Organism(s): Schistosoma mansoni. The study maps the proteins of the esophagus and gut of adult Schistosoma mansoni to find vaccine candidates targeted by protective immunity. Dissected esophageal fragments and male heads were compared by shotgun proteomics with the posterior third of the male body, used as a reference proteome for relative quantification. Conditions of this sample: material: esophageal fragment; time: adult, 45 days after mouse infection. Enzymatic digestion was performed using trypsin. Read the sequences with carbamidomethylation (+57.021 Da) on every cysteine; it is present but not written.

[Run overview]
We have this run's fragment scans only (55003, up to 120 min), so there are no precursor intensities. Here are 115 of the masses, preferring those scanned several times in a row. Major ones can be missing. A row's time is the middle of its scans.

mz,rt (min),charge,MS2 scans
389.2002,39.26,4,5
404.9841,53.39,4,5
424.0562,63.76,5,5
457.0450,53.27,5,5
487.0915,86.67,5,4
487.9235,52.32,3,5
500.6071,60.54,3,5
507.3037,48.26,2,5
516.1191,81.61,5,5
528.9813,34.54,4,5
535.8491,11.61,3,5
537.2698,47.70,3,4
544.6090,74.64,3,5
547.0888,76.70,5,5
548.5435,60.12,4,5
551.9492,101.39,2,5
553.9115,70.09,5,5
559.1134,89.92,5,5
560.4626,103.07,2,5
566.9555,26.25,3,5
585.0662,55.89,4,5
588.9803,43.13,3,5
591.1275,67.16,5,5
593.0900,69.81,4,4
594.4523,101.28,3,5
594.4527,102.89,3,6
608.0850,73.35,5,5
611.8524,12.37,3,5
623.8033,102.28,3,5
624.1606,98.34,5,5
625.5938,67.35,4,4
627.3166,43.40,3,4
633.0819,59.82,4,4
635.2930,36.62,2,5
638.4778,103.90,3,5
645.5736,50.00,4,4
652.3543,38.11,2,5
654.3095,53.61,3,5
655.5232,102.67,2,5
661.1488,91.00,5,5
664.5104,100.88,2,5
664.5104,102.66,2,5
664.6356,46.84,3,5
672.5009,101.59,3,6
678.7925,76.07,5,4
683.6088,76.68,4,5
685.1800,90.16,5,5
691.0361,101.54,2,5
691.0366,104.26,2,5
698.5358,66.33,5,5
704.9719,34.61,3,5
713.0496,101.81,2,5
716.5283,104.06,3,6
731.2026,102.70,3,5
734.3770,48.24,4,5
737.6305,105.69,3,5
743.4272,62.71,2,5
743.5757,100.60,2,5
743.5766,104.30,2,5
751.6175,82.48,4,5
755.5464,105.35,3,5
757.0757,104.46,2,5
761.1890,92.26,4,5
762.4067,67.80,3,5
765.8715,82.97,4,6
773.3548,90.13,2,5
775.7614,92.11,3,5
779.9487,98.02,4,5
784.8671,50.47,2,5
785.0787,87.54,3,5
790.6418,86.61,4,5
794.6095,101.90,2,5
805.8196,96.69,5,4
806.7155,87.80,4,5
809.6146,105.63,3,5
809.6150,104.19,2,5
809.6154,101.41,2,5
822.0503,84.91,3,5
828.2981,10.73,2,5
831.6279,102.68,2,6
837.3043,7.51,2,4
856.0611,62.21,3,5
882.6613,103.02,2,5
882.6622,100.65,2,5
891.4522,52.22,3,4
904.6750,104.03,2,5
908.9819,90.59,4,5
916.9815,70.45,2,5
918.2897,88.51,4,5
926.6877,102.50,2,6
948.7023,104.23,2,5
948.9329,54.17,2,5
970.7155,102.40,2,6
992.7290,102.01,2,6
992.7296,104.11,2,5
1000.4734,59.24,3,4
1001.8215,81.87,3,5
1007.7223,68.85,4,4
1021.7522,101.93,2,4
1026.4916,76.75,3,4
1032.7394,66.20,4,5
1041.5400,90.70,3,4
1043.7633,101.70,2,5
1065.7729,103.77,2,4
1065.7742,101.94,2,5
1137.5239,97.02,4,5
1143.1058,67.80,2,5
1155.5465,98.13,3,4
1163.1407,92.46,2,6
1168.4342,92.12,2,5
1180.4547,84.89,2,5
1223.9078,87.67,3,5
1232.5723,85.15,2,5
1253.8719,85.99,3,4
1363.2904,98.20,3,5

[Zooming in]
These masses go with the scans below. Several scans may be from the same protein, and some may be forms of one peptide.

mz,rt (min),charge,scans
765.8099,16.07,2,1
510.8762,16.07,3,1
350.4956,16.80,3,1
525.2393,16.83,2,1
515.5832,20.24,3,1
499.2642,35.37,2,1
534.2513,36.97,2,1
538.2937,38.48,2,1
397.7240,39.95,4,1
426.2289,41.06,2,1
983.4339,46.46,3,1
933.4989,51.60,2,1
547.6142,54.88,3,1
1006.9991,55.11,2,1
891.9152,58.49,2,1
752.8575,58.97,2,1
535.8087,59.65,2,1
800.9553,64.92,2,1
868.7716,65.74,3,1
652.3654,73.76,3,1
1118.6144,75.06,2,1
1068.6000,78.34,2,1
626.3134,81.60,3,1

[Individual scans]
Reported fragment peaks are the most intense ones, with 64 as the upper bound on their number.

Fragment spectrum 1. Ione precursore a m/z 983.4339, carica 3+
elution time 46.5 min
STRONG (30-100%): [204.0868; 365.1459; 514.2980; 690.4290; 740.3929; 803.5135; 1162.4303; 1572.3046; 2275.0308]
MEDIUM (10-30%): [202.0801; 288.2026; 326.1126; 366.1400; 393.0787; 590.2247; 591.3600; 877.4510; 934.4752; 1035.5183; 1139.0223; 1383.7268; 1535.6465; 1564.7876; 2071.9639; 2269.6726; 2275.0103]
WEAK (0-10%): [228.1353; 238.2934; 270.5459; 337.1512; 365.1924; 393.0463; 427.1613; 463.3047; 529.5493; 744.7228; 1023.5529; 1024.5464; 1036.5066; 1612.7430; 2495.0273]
Proposed peptide: SNYLWCNVTGHPEPEIR with an N-glycan of about 876 Da, composition not settled - highly likely
Assigned peaks: y6 = 740.3929, oxonium HexNAc = 204.0868, Y1 = 2275.0308, y4 = 514.2980, b3 = 365.1459, y9 = 1035.5183, y7 = 877.4510, y2 = 288.2026, y8 = 934.4752, b2 = 202.0801, oxonium HexHexNAc = 366.1400, Y0 = 2071.9639, a3 = 337.1512

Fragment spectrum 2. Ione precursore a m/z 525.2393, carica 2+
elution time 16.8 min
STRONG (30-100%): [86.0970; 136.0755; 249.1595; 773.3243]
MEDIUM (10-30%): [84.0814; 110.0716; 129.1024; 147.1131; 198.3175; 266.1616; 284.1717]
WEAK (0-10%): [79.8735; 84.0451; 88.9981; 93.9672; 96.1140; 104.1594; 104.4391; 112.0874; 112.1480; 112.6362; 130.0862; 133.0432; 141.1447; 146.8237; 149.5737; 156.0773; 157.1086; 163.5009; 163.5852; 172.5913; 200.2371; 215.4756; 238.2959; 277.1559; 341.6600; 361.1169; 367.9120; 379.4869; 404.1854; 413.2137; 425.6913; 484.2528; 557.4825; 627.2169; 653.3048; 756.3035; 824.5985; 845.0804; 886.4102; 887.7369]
Proposed peptide: YICEAEHK - almost certain
Assigned peaks: immonium Y = 136.0755, a2 = 249.1595, immonium L/I = 86.0970, y6 = 773.3243, immonium H = 110.0716, y2 = 284.1717, immonium K-17 = 84.0814, y1 = 147.1131, y2-18 = 266.1616, y1-18 = 129.1024, immonium E-18 = 84.0451, y6-17 = 756.3035, y4 = 484.2528, y7 = 886.4102, y1-17 = 130.0862, immonium C(cam) = 133.0432, internal CEA = 361.1169, y3 = 413.2137, b2 = 277.1559

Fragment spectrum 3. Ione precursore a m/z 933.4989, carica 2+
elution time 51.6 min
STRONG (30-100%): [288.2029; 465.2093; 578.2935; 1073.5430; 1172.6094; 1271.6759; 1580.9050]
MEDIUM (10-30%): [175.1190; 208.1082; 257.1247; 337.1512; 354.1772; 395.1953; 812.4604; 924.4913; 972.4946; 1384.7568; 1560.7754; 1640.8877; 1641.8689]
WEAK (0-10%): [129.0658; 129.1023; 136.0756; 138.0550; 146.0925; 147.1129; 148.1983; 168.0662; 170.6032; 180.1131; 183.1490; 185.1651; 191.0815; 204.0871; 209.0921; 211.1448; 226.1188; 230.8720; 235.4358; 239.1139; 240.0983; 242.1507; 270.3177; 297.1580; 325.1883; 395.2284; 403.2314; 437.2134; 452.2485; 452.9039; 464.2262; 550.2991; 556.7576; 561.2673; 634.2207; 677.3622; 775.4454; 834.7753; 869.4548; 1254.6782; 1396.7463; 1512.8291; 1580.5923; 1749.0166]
Proposed peptide: QPQQIVVTCPAQIDIR - almost certain
Assigned peaks: y11 = 1271.6759, y9 = 1073.5430, y10 = 1172.6094, y2 = 288.2029, b4-17 = 465.2093, b5-17 = 578.2935, y12 = 1384.7568, b3 = 354.1772, b2-18 = 208.1082, y7 = 812.4604, y8 = 972.4946, y14 = 1640.8877, b3-17 = 337.1512, b14-18 = 1560.7754, internal QQ = 257.1247, y1 = 175.1190, p-18^2+ = 924.4913, b6-17 = 677.3622, b2-17 = 209.0921, y13 = 1512.8291, b2 = 226.1188, b7-18 = 775.4454, y3 = 403.2314, b4-18 = 464.2262, internal PAQ = 297.1580, internal QI = 242.1507

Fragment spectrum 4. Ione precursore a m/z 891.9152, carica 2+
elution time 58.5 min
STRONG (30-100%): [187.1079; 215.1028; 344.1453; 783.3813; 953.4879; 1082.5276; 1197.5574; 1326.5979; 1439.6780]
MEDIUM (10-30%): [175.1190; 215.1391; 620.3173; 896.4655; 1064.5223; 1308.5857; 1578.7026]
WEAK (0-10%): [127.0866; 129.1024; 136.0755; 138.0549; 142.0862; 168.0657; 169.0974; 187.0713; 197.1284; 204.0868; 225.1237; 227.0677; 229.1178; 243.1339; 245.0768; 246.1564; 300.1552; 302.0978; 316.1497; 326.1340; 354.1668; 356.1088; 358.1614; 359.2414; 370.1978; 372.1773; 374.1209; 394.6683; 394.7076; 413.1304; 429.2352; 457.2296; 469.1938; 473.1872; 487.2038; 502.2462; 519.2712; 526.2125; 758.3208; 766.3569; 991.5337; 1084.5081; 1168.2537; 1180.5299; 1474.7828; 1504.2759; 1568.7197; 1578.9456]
Proposed peptide: DVEIEDEGIYTCIAR - almost certain
Assigned peaks: y11 = 1326.5979, y8 = 953.4879, y6 = 783.3813, y10 = 1197.5574, a2 = 187.1079, b3 = 344.1453, b2 = 215.1028, y9 = 1082.5276, y12 = 1439.6780, y5 = 620.3173, y7 = 896.4655, internal EI-28 = 215.1391, y9-18 = 1064.5223, y1 = 175.1190, y11-18 = 1308.5857, y13 = 1568.7197, y4 = 519.2712, internal EI = 243.1339, y2 = 246.1564, internal EI-18 = 225.1237, b4 = 457.2296, internal ED = 245.0768, immonium Y = 136.0755, internal IED = 358.1614, internal EIED = 487.2038, a3 = 316.1497, y10-17 = 1180.5299, y3 = 359.2414, internal DEG = 302.0978, a4 = 429.2352, y4-17 = 502.2462, internal EDE = 374.1209, internal EG = 187.0713, internal EDE-18 = 356.1088, b3-18 = 326.1340, internal ED-18 = 227.0677, internal EIE-18 = 354.1668, y6-17 = 766.3569, internal EIE = 372.1773, internal VE = 229.1178, internal EGI = 300.1552

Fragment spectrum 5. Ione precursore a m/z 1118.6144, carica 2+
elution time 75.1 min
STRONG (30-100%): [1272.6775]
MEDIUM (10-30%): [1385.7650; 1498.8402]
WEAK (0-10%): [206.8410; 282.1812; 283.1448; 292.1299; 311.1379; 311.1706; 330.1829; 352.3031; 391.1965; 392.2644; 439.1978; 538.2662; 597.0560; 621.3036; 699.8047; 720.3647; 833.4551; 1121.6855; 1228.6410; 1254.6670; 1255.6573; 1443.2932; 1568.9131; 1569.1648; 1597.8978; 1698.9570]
Proposed peptide: FYQVTVLIPPEITTIGTSTR - highly likely
Assigned peaks: y12 = 1272.6775, y13 = 1385.7650, y14 = 1498.8402, b3 = 439.1978, y12-17 = 1255.6573, internal YQ = 292.1299, y12-18 = 1254.6670, b7-18 = 833.4551, y16 = 1698.9570, b6-18 = 720.3647, y15 = 1597.8978, a2 = 283.1448, b4 = 538.2662, internal YQV = 391.1965, b2 = 311.1379, b5-18 = 621.3036

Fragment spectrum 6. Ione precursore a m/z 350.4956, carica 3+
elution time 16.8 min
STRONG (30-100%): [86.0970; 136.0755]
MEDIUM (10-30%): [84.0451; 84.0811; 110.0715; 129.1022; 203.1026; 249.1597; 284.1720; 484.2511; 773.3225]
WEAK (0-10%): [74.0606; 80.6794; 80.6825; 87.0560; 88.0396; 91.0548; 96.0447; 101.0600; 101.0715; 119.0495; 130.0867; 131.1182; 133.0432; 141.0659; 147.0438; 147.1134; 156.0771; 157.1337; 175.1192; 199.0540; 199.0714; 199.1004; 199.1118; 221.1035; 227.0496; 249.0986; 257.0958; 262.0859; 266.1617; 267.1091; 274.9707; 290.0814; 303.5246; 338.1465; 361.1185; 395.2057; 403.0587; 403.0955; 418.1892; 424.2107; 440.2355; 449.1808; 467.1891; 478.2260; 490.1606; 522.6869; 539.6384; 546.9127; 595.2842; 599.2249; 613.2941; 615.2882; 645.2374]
The same neutral mass as scan 2, at another charge and at about the same time. Recurring here: scan 2's y1, y2, y4 and y6.
Proposed peptide: YICEAEHK - almost certain
Assigned peaks: immonium Y = 136.0755, immonium L/I = 86.0970, immonium H = 110.0715, immonium K-17 = 84.0811, y6 = 773.3225, y1-18 = 129.1022, a2 = 249.1597, y4 = 484.2511, immonium E-18 = 84.0451, y2 = 284.1720, immonium C(cam) = 133.0432, y5 = 613.2941, y2-18 = 266.1617, internal CE-28 = 262.0859, internal EH = 267.1091, y1-17 = 130.0867, y5-18 = 595.2842, y1 = 147.1134, internal CE = 290.0814, internal EH-18 = 249.0986, y3-18 = 395.2057, internal CEA = 361.1185, internal EAEH = 467.1891, internal AEH = 338.1465, internal CEAE = 490.1606, y1^2+ = 74.0606

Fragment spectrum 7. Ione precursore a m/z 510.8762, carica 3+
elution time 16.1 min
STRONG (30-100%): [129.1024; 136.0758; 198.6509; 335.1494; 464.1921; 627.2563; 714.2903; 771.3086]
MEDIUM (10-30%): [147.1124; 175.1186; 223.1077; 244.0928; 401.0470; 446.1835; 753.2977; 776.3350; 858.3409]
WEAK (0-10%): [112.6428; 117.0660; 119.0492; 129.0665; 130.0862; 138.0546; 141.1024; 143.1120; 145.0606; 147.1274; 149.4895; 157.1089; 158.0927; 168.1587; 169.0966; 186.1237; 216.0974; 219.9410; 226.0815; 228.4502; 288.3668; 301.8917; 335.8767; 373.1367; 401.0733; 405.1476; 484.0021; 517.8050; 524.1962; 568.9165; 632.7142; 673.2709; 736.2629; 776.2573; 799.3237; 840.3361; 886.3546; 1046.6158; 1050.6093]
Proposed peptide: GKNEEDSGSYECR - almost certain
Assigned peaks: y4 = 627.2563, y3 = 464.1921, y2 = 335.1494, immonium Y = 136.0758, y5 = 714.2903, y6 = 771.3086, y6-18 = 753.2977, y1 = 175.1186, internal NE = 244.0928, y3-18 = 446.1835, y7 = 858.3409, b2 = 186.1237, y7-18 = 840.3361, b9-18 = 886.3546, b8-18 = 799.3237, internal SG-28 = 117.0660, internal NEE = 373.1367, internal NE-28 = 216.0974, y1-17 = 158.0927, internal SG = 145.0606, internal NE-18 = 226.0815, y1-18 = 157.1089, b2-17 = 169.0966

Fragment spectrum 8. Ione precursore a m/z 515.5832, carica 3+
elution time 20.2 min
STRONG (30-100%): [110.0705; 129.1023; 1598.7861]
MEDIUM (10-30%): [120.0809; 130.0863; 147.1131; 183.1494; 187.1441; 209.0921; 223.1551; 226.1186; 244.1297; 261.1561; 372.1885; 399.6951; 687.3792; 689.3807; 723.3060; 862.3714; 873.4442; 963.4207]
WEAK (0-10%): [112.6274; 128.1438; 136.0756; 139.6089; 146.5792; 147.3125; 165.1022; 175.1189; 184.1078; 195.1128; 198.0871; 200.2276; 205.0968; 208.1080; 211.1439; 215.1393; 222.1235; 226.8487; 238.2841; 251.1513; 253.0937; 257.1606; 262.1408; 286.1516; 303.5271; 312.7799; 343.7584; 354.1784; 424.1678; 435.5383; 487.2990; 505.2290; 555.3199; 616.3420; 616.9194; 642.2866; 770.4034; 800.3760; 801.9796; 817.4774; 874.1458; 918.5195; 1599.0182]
Proposed peptide: DKQPLTGYHDENK - almost certain
Assigned peaks: y1-18 = 129.1023, immonium H = 110.0705, b2-18 = 226.1186, y8 = 963.4207, y1 = 147.1131, b3 = 372.1885, y1-17 = 130.0863, b2 = 244.1297, y2 = 261.1561, y7 = 862.3714, immonium Y = 136.0756, b3-18 = 354.1784, y4 = 505.2290, y5 = 642.2866

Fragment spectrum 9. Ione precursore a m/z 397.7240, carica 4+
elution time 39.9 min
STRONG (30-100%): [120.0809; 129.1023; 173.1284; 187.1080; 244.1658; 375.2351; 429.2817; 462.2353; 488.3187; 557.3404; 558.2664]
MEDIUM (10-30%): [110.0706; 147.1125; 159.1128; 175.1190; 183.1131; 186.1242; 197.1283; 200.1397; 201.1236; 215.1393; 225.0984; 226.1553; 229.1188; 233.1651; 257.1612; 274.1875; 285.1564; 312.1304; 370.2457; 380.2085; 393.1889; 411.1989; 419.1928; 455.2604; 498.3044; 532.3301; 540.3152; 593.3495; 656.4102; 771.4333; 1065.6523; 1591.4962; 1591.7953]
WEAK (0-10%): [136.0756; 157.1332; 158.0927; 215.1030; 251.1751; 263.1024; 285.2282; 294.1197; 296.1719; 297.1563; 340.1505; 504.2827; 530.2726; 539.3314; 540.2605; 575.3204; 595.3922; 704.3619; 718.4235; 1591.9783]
Proposed peptide: AKFDIELDVQGKPK - almost certain
Assigned peaks: y1-18 = 129.1023, immonium F = 120.0809, y2 = 244.1658, b4 = 462.2353, y4 = 429.2817, y5 = 557.3404, y5-17 = 540.3152, internal VQG = 285.1564, b2 = 200.1397, y6 = 656.4102, y7 = 771.4333, y1 = 147.1125, b2-17 = 183.1131, y2-18 = 226.1553, b5 = 575.3204, b6 = 704.3619, internal KFDI = 504.2827

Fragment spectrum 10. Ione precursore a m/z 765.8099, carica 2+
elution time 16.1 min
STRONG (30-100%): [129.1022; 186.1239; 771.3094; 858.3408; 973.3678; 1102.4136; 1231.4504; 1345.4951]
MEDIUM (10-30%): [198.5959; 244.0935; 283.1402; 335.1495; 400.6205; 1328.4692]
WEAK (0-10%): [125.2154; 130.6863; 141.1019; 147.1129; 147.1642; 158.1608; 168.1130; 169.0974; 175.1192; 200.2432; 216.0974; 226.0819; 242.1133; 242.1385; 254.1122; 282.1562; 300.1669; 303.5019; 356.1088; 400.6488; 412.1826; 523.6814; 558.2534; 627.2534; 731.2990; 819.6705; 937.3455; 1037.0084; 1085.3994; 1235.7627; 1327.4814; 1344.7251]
Same neutral mass as scan 7, in a different charge state and at about the same time. Recurring here: that scan's b2, y1, y2, y4, y6 and y7.
Proposed peptide: GKNEEDSGSYECR - almost certain
Assigned peaks: y11 = 1345.4951, y9 = 1102.4136, y7 = 858.3408, y8 = 973.3678, y10 = 1231.4504, y6 = 771.3094, b2 = 186.1239, y2 = 335.1495, y11-17 = 1328.4692, internal NE = 244.0935, b3-17 = 283.1402, b3 = 300.1669, b2-17 = 169.0974, y11-18 = 1327.4814, y1 = 175.1192, internal NE-28 = 216.0974, y4 = 627.2534, b5 = 558.2534, b4-17 = 412.1826, b3-18 = 282.1562, internal NE-18 = 226.0819, b2-18 = 168.1130

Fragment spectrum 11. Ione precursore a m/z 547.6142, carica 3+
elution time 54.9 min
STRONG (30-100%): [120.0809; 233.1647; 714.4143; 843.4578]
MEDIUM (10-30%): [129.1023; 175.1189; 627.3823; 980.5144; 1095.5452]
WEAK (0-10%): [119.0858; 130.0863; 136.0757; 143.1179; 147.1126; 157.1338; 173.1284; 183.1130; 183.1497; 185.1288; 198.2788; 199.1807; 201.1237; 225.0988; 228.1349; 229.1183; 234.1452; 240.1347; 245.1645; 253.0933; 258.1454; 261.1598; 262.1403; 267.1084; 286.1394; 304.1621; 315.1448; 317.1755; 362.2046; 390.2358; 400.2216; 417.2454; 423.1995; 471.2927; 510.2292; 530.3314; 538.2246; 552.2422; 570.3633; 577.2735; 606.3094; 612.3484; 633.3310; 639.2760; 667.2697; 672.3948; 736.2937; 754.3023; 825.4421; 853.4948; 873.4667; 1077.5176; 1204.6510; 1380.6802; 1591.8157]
Proposed peptide: FLDGLDHESPILER - almost certain
Assigned peaks: immonium F = 120.0809, y6 = 714.4143, y7 = 843.4578, a2 = 233.1647, y5 = 627.3823, y8 = 980.5144, y1 = 175.1189, y9 = 1095.5452, y12 = 1380.6802, y7-18 = 825.4421, b2 = 261.1598, internal HE = 267.1084, internal DH = 253.0933, y3 = 417.2454, internal LDG = 286.1394, y4 = 530.3314, y2 = 304.1621, y11^2+ = 633.3310, internal GLDH = 423.1995, y3-17 = 400.2216, internal LD-28 = 201.1237, internal DH-28 = 225.0988, internal LD = 229.1183

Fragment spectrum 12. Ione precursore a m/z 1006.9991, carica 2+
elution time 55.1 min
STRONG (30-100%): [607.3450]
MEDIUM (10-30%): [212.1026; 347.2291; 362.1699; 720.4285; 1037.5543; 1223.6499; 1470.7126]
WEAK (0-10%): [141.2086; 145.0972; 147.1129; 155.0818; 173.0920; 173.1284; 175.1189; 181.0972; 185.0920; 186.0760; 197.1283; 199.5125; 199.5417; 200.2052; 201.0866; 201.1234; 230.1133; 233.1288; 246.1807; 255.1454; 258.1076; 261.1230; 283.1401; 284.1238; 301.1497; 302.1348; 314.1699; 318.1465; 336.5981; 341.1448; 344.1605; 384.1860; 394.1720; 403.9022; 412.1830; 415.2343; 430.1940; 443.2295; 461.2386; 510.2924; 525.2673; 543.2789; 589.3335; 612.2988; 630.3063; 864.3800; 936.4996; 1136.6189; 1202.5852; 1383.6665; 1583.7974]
Proposed peptide: GATAELSCSVTSEIPYTVK - almost certain
Assigned peaks: y5 = 607.3450, y9 = 1037.5543, y13 = 1470.7126, y11 = 1223.6499, y3 = 347.2291, y6 = 720.4285, internal PYT = 362.1699, b3-18 = 212.1026, b5-18 = 412.1830, b4-18 = 283.1401, internal AE = 201.0866, internal PYT-18 = 344.1605, b6-18 = 525.2673, y14 = 1583.7974, b3 = 230.1133, y1 = 147.1129, internal PY = 261.1230, internal AT = 173.0920, y10 = 1136.6189, internal TAE = 302.1348, b5 = 430.1940, y8 = 936.4996, y2 = 246.1807, internal PYTV = 461.2386, y5-18 = 589.3335, b7 = 630.3063, y4 = 510.2924, internal AT-28 = 145.0972, internal AT-18 = 155.0818, b6 = 543.2789, b7-18 = 612.2988, internal PY-28 = 233.1288, internal LS-28 = 173.1284, internal LS = 201.1234, internal TAE-18 = 284.1238, internal AEL = 314.1699, b4 = 301.1497

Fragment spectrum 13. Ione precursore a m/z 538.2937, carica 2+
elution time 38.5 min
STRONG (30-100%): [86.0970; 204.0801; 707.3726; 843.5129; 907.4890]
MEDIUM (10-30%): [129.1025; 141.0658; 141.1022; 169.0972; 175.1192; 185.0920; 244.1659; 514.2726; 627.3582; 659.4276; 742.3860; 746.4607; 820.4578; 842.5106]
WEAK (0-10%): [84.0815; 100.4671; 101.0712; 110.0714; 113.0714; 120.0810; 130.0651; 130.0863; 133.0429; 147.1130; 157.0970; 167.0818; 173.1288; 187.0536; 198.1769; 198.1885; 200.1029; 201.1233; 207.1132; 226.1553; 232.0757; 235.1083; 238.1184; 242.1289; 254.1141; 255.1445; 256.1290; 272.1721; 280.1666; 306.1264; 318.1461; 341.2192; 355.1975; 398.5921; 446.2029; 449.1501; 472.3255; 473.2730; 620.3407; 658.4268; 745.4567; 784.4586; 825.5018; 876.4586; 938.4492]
Proposed peptide: APSISFTQPK - almost certain
Assigned peaks: y6 = 707.3726, immonium L/I = 86.0970, y8 = 907.4890, y2 = 244.1659, a2 = 141.1022, y7 = 820.4578, b2 = 169.0972, y1-18 = 129.1025, immonium K-17 = 84.0815, b3 = 256.1290, b3-18 = 238.1184, immonium F = 120.0810, y1 = 147.1130, y4 = 473.2730, y5 = 620.3407, y2-18 = 226.1553, y3-17 = 355.1975, immonium Q = 101.0712, y1-17 = 130.0863
Probably co-isolated: M(+15.99)WDIGGQPR (2+, m/z 538.25): y1 = 175.1192, y2 = 272.1721, b3 = 449.1501, y5 = 514.2726, y6 = 627.3582, y7 = 742.3860

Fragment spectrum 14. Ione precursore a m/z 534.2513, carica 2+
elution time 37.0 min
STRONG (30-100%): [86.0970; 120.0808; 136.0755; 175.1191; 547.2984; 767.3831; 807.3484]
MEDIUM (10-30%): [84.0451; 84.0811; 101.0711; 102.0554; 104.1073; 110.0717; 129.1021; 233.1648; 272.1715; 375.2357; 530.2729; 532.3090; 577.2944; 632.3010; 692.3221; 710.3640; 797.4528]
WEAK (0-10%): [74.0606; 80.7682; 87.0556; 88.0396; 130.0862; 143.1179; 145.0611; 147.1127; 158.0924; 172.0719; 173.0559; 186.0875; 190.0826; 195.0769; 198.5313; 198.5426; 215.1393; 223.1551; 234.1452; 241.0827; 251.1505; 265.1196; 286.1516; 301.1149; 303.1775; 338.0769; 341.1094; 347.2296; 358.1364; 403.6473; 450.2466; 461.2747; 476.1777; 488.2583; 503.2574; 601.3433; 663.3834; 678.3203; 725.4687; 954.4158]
Proposed peptide: DGQGYPFQR - almost certain
Assigned peaks: y4 = 547.2984, immonium F = 120.0808, y6 = 767.3831, y1 = 175.1191, immonium Y = 136.0755, immonium Q-17 = 84.0451, immonium Q = 101.0711, y5 = 710.3640, y4-17 = 530.2729, b2 = 173.0559, a1 = 88.0396, b3 = 301.1149, y1-17 = 158.0924, y3 = 450.2466, y2 = 303.1775, y2-17 = 286.1516, a2 = 145.0611, b4 = 358.1364, b4-17 = 341.1094

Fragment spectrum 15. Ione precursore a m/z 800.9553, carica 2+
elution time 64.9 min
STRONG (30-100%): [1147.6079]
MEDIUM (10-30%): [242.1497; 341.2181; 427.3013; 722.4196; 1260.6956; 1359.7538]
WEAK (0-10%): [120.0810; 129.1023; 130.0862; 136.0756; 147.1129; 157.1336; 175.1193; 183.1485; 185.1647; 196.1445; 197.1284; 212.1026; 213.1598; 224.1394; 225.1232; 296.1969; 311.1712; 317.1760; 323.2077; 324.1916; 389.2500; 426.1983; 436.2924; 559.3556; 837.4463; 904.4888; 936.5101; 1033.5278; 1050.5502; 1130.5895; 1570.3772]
Proposed peptide: QLVLPNVDYGIITR - almost certain
Assigned peaks: y10 = 1147.6079, y6 = 722.4196, y11 = 1260.6956, b3 = 341.2181, b2 = 242.1497, y12 = 1359.7538, b3-18 = 323.2077, b2-18 = 224.1394, y7 = 837.4463, b3-17 = 324.1916, y9 = 1050.5502, internal PN = 212.1026, y1 = 175.1193, b2-17 = 225.1232, y8 = 936.5101, immonium Y = 136.0756, internal PNVD = 426.1983, b4-18 = 436.2924, internal LV = 213.1598, internal PNV = 311.1712, y3 = 389.2500, y5 = 559.3556, internal LV-28 = 185.1647, y10-17 = 1130.5895, y9-17 = 1033.5278

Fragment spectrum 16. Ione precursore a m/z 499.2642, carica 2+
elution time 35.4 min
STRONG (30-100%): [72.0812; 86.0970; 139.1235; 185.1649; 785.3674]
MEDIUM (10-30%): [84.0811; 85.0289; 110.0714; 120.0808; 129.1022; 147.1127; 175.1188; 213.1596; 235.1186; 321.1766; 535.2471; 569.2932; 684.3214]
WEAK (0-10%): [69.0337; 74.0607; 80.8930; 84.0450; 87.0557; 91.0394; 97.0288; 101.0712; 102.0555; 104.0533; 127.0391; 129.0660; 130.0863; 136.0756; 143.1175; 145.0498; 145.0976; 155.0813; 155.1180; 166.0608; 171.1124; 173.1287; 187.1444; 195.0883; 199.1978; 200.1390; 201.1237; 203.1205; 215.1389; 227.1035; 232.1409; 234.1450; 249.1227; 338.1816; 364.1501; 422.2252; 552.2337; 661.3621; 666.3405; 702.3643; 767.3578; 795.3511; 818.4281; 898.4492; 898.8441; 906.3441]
Proposed peptide: VLTDFTSSK - almost certain
Assigned peaks: immonium L/I = 86.0970, immonium V = 72.0812, y7 = 785.3674, a2 = 185.1649, y5 = 569.2932, immonium F = 120.0808, y1-18 = 129.1022, y3 = 321.1766, b2 = 213.1596, y6 = 684.3214, immonium K-17 = 84.0811, y1 = 147.1127, y4 = 422.2252, immonium T = 74.0607, y2 = 234.1450, internal LT-28 = 187.1444, y8 = 898.4492, y1-17 = 130.0863, y7-18 = 767.3578, internal TDF = 364.1501, internal LT = 215.1389, internal FT = 249.1227

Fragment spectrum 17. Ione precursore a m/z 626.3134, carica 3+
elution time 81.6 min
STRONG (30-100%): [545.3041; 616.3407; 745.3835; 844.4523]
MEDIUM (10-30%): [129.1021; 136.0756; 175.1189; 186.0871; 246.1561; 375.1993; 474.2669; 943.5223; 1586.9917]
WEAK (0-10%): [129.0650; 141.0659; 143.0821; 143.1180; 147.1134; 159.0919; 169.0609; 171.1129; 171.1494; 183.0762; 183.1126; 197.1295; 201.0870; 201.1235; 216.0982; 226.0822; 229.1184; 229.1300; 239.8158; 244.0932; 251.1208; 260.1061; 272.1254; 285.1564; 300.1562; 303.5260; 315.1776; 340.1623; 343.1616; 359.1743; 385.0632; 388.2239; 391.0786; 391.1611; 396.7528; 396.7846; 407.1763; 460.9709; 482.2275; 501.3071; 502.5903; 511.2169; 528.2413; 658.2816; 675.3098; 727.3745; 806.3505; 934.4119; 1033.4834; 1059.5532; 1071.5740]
Proposed peptide: GQVNEFMQVVEAAVEAR - almost certain
Assigned peaks: y7 = 745.3835, y8 = 844.4523, y6 = 616.3407, y5 = 545.3041, y2 = 246.1561, y9 = 943.5223, b2 = 186.0871, y4 = 474.2669, y1 = 175.1189, y3 = 375.1993, b7 = 806.3505, b2-17 = 169.0609, internal NEF = 391.1611, y10 = 1071.5740, internal VE-28 = 201.1235, internal VE = 229.1184, y7-18 = 727.3745, internal MQ = 260.1061, b6 = 675.3098, internal NE = 244.0932, b8 = 934.4119, internal VEA = 300.1562, internal AV = 171.1129, internal NE-28 = 216.0982, b9 = 1033.4834, internal FMQ = 407.1763, b6-17 = 658.2816, y2-17 = 229.1300, internal AV-28 = 143.1180, internal VNE = 343.1616, b5-17 = 511.2169, b3 = 285.1564, b5 = 528.2413, internal MQV = 359.1743, internal AA = 143.0821, internal NE-18 = 226.0822, internal EA-18 = 183.0762, internal EAA = 272.1254, internal EA = 201.0870

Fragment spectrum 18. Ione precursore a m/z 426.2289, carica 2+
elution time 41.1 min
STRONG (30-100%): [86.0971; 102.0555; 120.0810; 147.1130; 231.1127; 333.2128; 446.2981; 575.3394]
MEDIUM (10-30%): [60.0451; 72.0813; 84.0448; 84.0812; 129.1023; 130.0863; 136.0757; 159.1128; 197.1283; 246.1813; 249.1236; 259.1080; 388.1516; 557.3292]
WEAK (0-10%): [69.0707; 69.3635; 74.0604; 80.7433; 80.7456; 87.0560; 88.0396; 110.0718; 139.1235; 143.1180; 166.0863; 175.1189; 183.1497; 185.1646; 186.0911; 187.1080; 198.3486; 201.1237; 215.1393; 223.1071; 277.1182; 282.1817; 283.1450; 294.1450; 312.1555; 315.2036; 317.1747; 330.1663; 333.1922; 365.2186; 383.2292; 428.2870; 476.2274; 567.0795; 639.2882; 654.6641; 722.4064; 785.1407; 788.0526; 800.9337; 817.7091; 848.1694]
Proposed peptide: EFEISVK - almost certain
Assigned peaks: immonium L/I = 86.0971, y3 = 333.2128, y1 = 147.1130, immonium F = 120.0810, a1 = 102.0555, y5 = 575.3394, y4 = 446.2981, y1-18 = 129.1023, y1-17 = 130.0863, immonium V = 72.0813, a2 = 249.1236, immonium E-18 = 84.0448, b2-18 = 259.1080, y5-18 = 557.3292, immonium K-17 = 84.0812, y2 = 246.1813, internal SV-28 = 159.1128, b3-18 = 388.1516, immonium S = 60.0451, internal EIS-18 = 312.1555, y4-17^2+ = 215.1393, internal SV = 187.1080, internal EIS = 330.1663, b2 = 277.1182, internal IS = 201.1237, y3-18 = 315.2036, y4-18 = 428.2870, y6 = 722.4064

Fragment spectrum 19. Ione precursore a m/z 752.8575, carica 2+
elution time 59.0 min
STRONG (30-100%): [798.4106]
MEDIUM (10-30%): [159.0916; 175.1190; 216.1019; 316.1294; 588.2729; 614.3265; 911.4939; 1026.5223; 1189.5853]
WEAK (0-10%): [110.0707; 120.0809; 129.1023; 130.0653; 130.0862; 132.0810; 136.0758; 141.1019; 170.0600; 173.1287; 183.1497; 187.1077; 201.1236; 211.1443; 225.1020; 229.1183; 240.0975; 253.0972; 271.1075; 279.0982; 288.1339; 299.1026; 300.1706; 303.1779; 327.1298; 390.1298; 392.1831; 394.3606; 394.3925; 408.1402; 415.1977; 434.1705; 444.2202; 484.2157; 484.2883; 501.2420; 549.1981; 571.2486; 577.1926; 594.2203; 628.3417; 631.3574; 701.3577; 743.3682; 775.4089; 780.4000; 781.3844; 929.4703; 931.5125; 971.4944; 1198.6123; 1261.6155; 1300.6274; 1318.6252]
Proposed peptide: WEYDLPISGPGDR - almost certain
Assigned peaks: y8 = 798.4106, y9 = 911.4939, y11 = 1189.5853, immonium W = 159.0916, y10 = 1026.5223, b2 = 316.1294, y6 = 588.2729, y1 = 175.1190, immonium Y = 136.0758, y5 = 501.2420, y12 = 1318.6252, a2 = 288.1339, internal IS = 201.1236, y7 = 701.3577, y8-17 = 781.3844, b4 = 594.2203, internal EYD = 408.1402, y4 = 444.2202, internal IS-28 = 173.1287, internal YD = 279.0982, internal LP-28 = 183.1497, internal DL = 229.1183, internal EYD-18 = 390.1298, y5-17 = 484.2157, internal LP = 211.1443, y6-17 = 571.2486, y8-18 = 780.4000, internal YDL = 392.1831, internal GPGD = 327.1298, y12-18 = 1300.6274

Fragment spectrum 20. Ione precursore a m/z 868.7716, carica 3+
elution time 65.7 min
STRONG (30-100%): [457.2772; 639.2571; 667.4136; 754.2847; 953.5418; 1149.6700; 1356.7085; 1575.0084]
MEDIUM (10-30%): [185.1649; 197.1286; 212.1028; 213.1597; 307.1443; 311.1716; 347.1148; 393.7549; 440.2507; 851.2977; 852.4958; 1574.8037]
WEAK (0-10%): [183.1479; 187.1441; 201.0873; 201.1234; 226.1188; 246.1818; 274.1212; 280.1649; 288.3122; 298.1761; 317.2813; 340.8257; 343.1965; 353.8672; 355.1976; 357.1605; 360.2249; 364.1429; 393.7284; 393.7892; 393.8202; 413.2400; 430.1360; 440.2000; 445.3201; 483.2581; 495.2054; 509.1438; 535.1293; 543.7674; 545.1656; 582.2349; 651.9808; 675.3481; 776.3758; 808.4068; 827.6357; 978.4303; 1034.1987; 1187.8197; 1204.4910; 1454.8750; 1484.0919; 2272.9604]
Proposed peptide: VLAEFSMDTTLSCPVTGQPLPNVK - highly likely
Assigned peaks: y4 = 457.2772, y6 = 667.4136, y11 = 1149.6700, y9 = 953.5418, a2 = 185.1649, y8 = 852.4958, internal PV = 197.1286, b2 = 213.1597, y4-17 = 440.2507, internal PNV = 311.1716, internal PN = 212.1028, internal PVT = 298.1761, internal PVTGQ = 483.2581, y2 = 246.1818, internal AE = 201.0873, internal PVT-18 = 280.1649, y3-17 = 343.1965, internal CPV = 357.1605, internal PVTG = 355.1976, b4 = 413.2400, internal LS = 201.1234, y3 = 360.2249, internal QP = 226.1188

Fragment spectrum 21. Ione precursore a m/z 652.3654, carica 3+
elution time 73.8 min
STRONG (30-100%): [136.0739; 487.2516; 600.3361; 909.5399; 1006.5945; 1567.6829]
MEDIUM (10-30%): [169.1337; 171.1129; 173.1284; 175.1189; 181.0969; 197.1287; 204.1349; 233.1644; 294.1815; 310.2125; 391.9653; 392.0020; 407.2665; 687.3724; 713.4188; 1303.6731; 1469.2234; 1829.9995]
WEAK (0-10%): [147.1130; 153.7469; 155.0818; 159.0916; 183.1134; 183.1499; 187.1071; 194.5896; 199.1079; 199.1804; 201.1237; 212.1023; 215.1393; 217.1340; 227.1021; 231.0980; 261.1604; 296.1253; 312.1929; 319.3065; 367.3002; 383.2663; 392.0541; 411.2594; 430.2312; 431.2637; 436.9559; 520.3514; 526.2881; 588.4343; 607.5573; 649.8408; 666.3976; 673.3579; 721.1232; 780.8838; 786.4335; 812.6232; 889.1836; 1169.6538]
Proposed peptide: IFDPTLVYPPVIIGPEGK - almost certain
Assigned peaks: immonium Y = 136.0739, y9 = 909.5399, y10 = 1006.5945, y5 = 487.2516, y6 = 600.3361, internal PPV = 294.1815, y7 = 713.4188, b6 = 687.3724, internal PV = 197.1287, internal PV-28 = 169.1337, y2 = 204.1349, a2 = 233.1644, internal IG = 171.1129, internal PT-18 = 181.0969, internal PVI = 310.2125, internal PPVI = 407.2665, y11 = 1169.6538, internal VIIG = 383.2663, b7 = 786.4335, internal PTL = 312.1929, y1 = 147.1130, internal PTLV = 411.2594, internal PT = 199.1079, b2 = 261.1604, y4 = 430.2312, internal PPVII = 520.3514, internal PE = 227.1021, internal GP = 155.0818, y2-17 = 187.1071, internal TL = 215.1393

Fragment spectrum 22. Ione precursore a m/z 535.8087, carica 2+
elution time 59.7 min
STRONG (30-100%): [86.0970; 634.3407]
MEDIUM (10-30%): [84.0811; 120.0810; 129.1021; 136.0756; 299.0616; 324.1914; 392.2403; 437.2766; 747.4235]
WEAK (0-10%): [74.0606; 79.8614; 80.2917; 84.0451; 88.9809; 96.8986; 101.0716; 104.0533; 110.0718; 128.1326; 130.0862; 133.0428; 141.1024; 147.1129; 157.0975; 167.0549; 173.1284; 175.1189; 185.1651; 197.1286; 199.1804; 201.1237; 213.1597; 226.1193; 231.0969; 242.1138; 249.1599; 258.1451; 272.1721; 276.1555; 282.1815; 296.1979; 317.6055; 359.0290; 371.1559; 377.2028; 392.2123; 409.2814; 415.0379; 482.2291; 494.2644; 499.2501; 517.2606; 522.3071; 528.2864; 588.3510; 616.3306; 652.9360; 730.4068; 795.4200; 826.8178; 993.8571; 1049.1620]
Proposed peptide: (-17.03)-QLVLVGTTEK - almost certain
Assigned peaks: immonium L/I = 86.0970, y6 = 634.3407, y1-18 = 129.1021, b3 = 324.1914, immonium K-17 = 84.0811, y7 = 747.4235, b4 = 437.2766, y1 = 147.1129, internal LV-28 = 185.1651, y5-18 = 517.2606, a1 = 84.0451, a4 = 409.2814, y2-18 = 258.1451, y3 = 377.2028, y6-18 = 616.3306, a3 = 296.1979, immonium T = 74.0606, y2 = 276.1555, y1-17 = 130.0862, a2 = 197.1286, immonium Q = 101.0716, internal LV = 213.1597, internal VG = 157.0975, internal TE = 231.0969

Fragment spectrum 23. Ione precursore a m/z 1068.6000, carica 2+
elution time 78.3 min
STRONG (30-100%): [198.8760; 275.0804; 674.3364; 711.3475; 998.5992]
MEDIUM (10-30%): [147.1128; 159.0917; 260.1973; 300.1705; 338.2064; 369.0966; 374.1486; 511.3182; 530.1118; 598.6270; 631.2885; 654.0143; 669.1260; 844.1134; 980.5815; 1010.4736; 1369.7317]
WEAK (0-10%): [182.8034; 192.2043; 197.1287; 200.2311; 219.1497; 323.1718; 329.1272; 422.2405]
Proposed peptide: (-17.03)-QIICNVLDAKPAATVIWLK - highly likely
Assigned peaks: b6 = 711.3475, y9 = 998.5992, internal CN = 275.0804, y1 = 147.1128, immonium W = 159.0917, b3 = 338.2064, internal CNV = 374.1486, y9-18 = 980.5815, internal IW = 300.1705, y2 = 260.1973, a2 = 197.1287

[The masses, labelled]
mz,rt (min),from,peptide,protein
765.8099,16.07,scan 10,GKNEEDSGSYECR,Hemicentin-1 (A0A5K4FDL1)
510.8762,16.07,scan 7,GKNEEDSGSYECR,Hemicentin-1 (A0A5K4FDL1)
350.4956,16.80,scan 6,YICEAEHK,Hemicentin-1 (A0A5K4FDL1)
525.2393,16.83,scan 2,YICEAEHK,Hemicentin-1 (A0A5K4FDL1)
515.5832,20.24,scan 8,DKQPLTGYHDENK,Hemicentin-1 (A0A5K4FDL1)
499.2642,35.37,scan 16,VLTDFTSSK,Hemicentin-1 (A0A5K4FDL1)
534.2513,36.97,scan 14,DGQGYPFQR,Hemicentin-1 (A0A5K4FDL1)
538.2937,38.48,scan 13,APSISFTQPK,Hemicentin-1 (A0A5K4FDL1)
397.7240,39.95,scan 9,AKFDIELDVQGKPK,Hemicentin-1 (A0A5K4FDL1)
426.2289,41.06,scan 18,EFEISVK,Hemicentin-1 (A0A5K4FDL1)
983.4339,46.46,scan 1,"SNYLWCNVTGHPEPEIR, glycosylated (about 876 Da of glycan, composition uncertain)",Hemicentin-1 (A0A5K4FDL1)
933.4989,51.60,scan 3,QPQQIVVTCPAQIDIR,Hemicentin-1 (A0A5K4FDL1)
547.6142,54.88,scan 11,FLDGLDHESPILER,Hemicentin-1 (A0A5K4FDL1)
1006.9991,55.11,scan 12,GATAELSCSVTSEIPYTVK,Hemicentin-1 (A0A5K4FDL1)
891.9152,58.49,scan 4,DVEIEDEGIYTCIAR,Hemicentin-1 (A0A5K4FDL1)
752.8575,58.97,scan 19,WEYDLPISGPGDR,Hemicentin-1 (A0A5K4FDL1)
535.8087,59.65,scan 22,(-17.03)-QLVLVGTTEK,Hemicentin-1 (A0A5K4FDL1)
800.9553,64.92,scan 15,QLVLPNVDYGIITR,Hemicentin-1 (A0A5K4FDL1)
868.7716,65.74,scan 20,VLAEFSMDTTLSCPVTGQPLPNVK,Hemicentin-1 (A0A5K4FDL1)
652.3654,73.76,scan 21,IFDPTLVYPPVIIGPEGK,Hemicentin-1 (A0A5K4FDL1)
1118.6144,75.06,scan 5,FYQVTVLIPPEITTIGTSTR,Hemicentin-1 (A0A5K4FDL1)
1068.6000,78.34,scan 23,(-17.03)-QIICNVLDAKPAATVIWLK,Hemicentin-1 (A0A5K4FDL1)
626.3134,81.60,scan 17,GQVNEFMQVVEAAVEAR,Hemicentin-1 (A0A5K4FDL1)

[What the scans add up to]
- Scans 1, 2, 3, 4, 5, 6, 7, 8, 9, 10, 11, 12, 13, 14, 15, 16, 17, 18, 19, 20, 21, 22 and 23: 21 peptides of Hemicentin-1 (A0A5K4FDL1). These scans cover residues 188-204, 423-431, 441-456, 458-476, 480-492, 630-637, 844-876, 939-977, 1001-1015, 1021-1034, 1135-1141, 1206-1218, 1229-1248, 1652-1665, 1668-1697, 1707-1720 and 1735-1752 of its 4331 residues.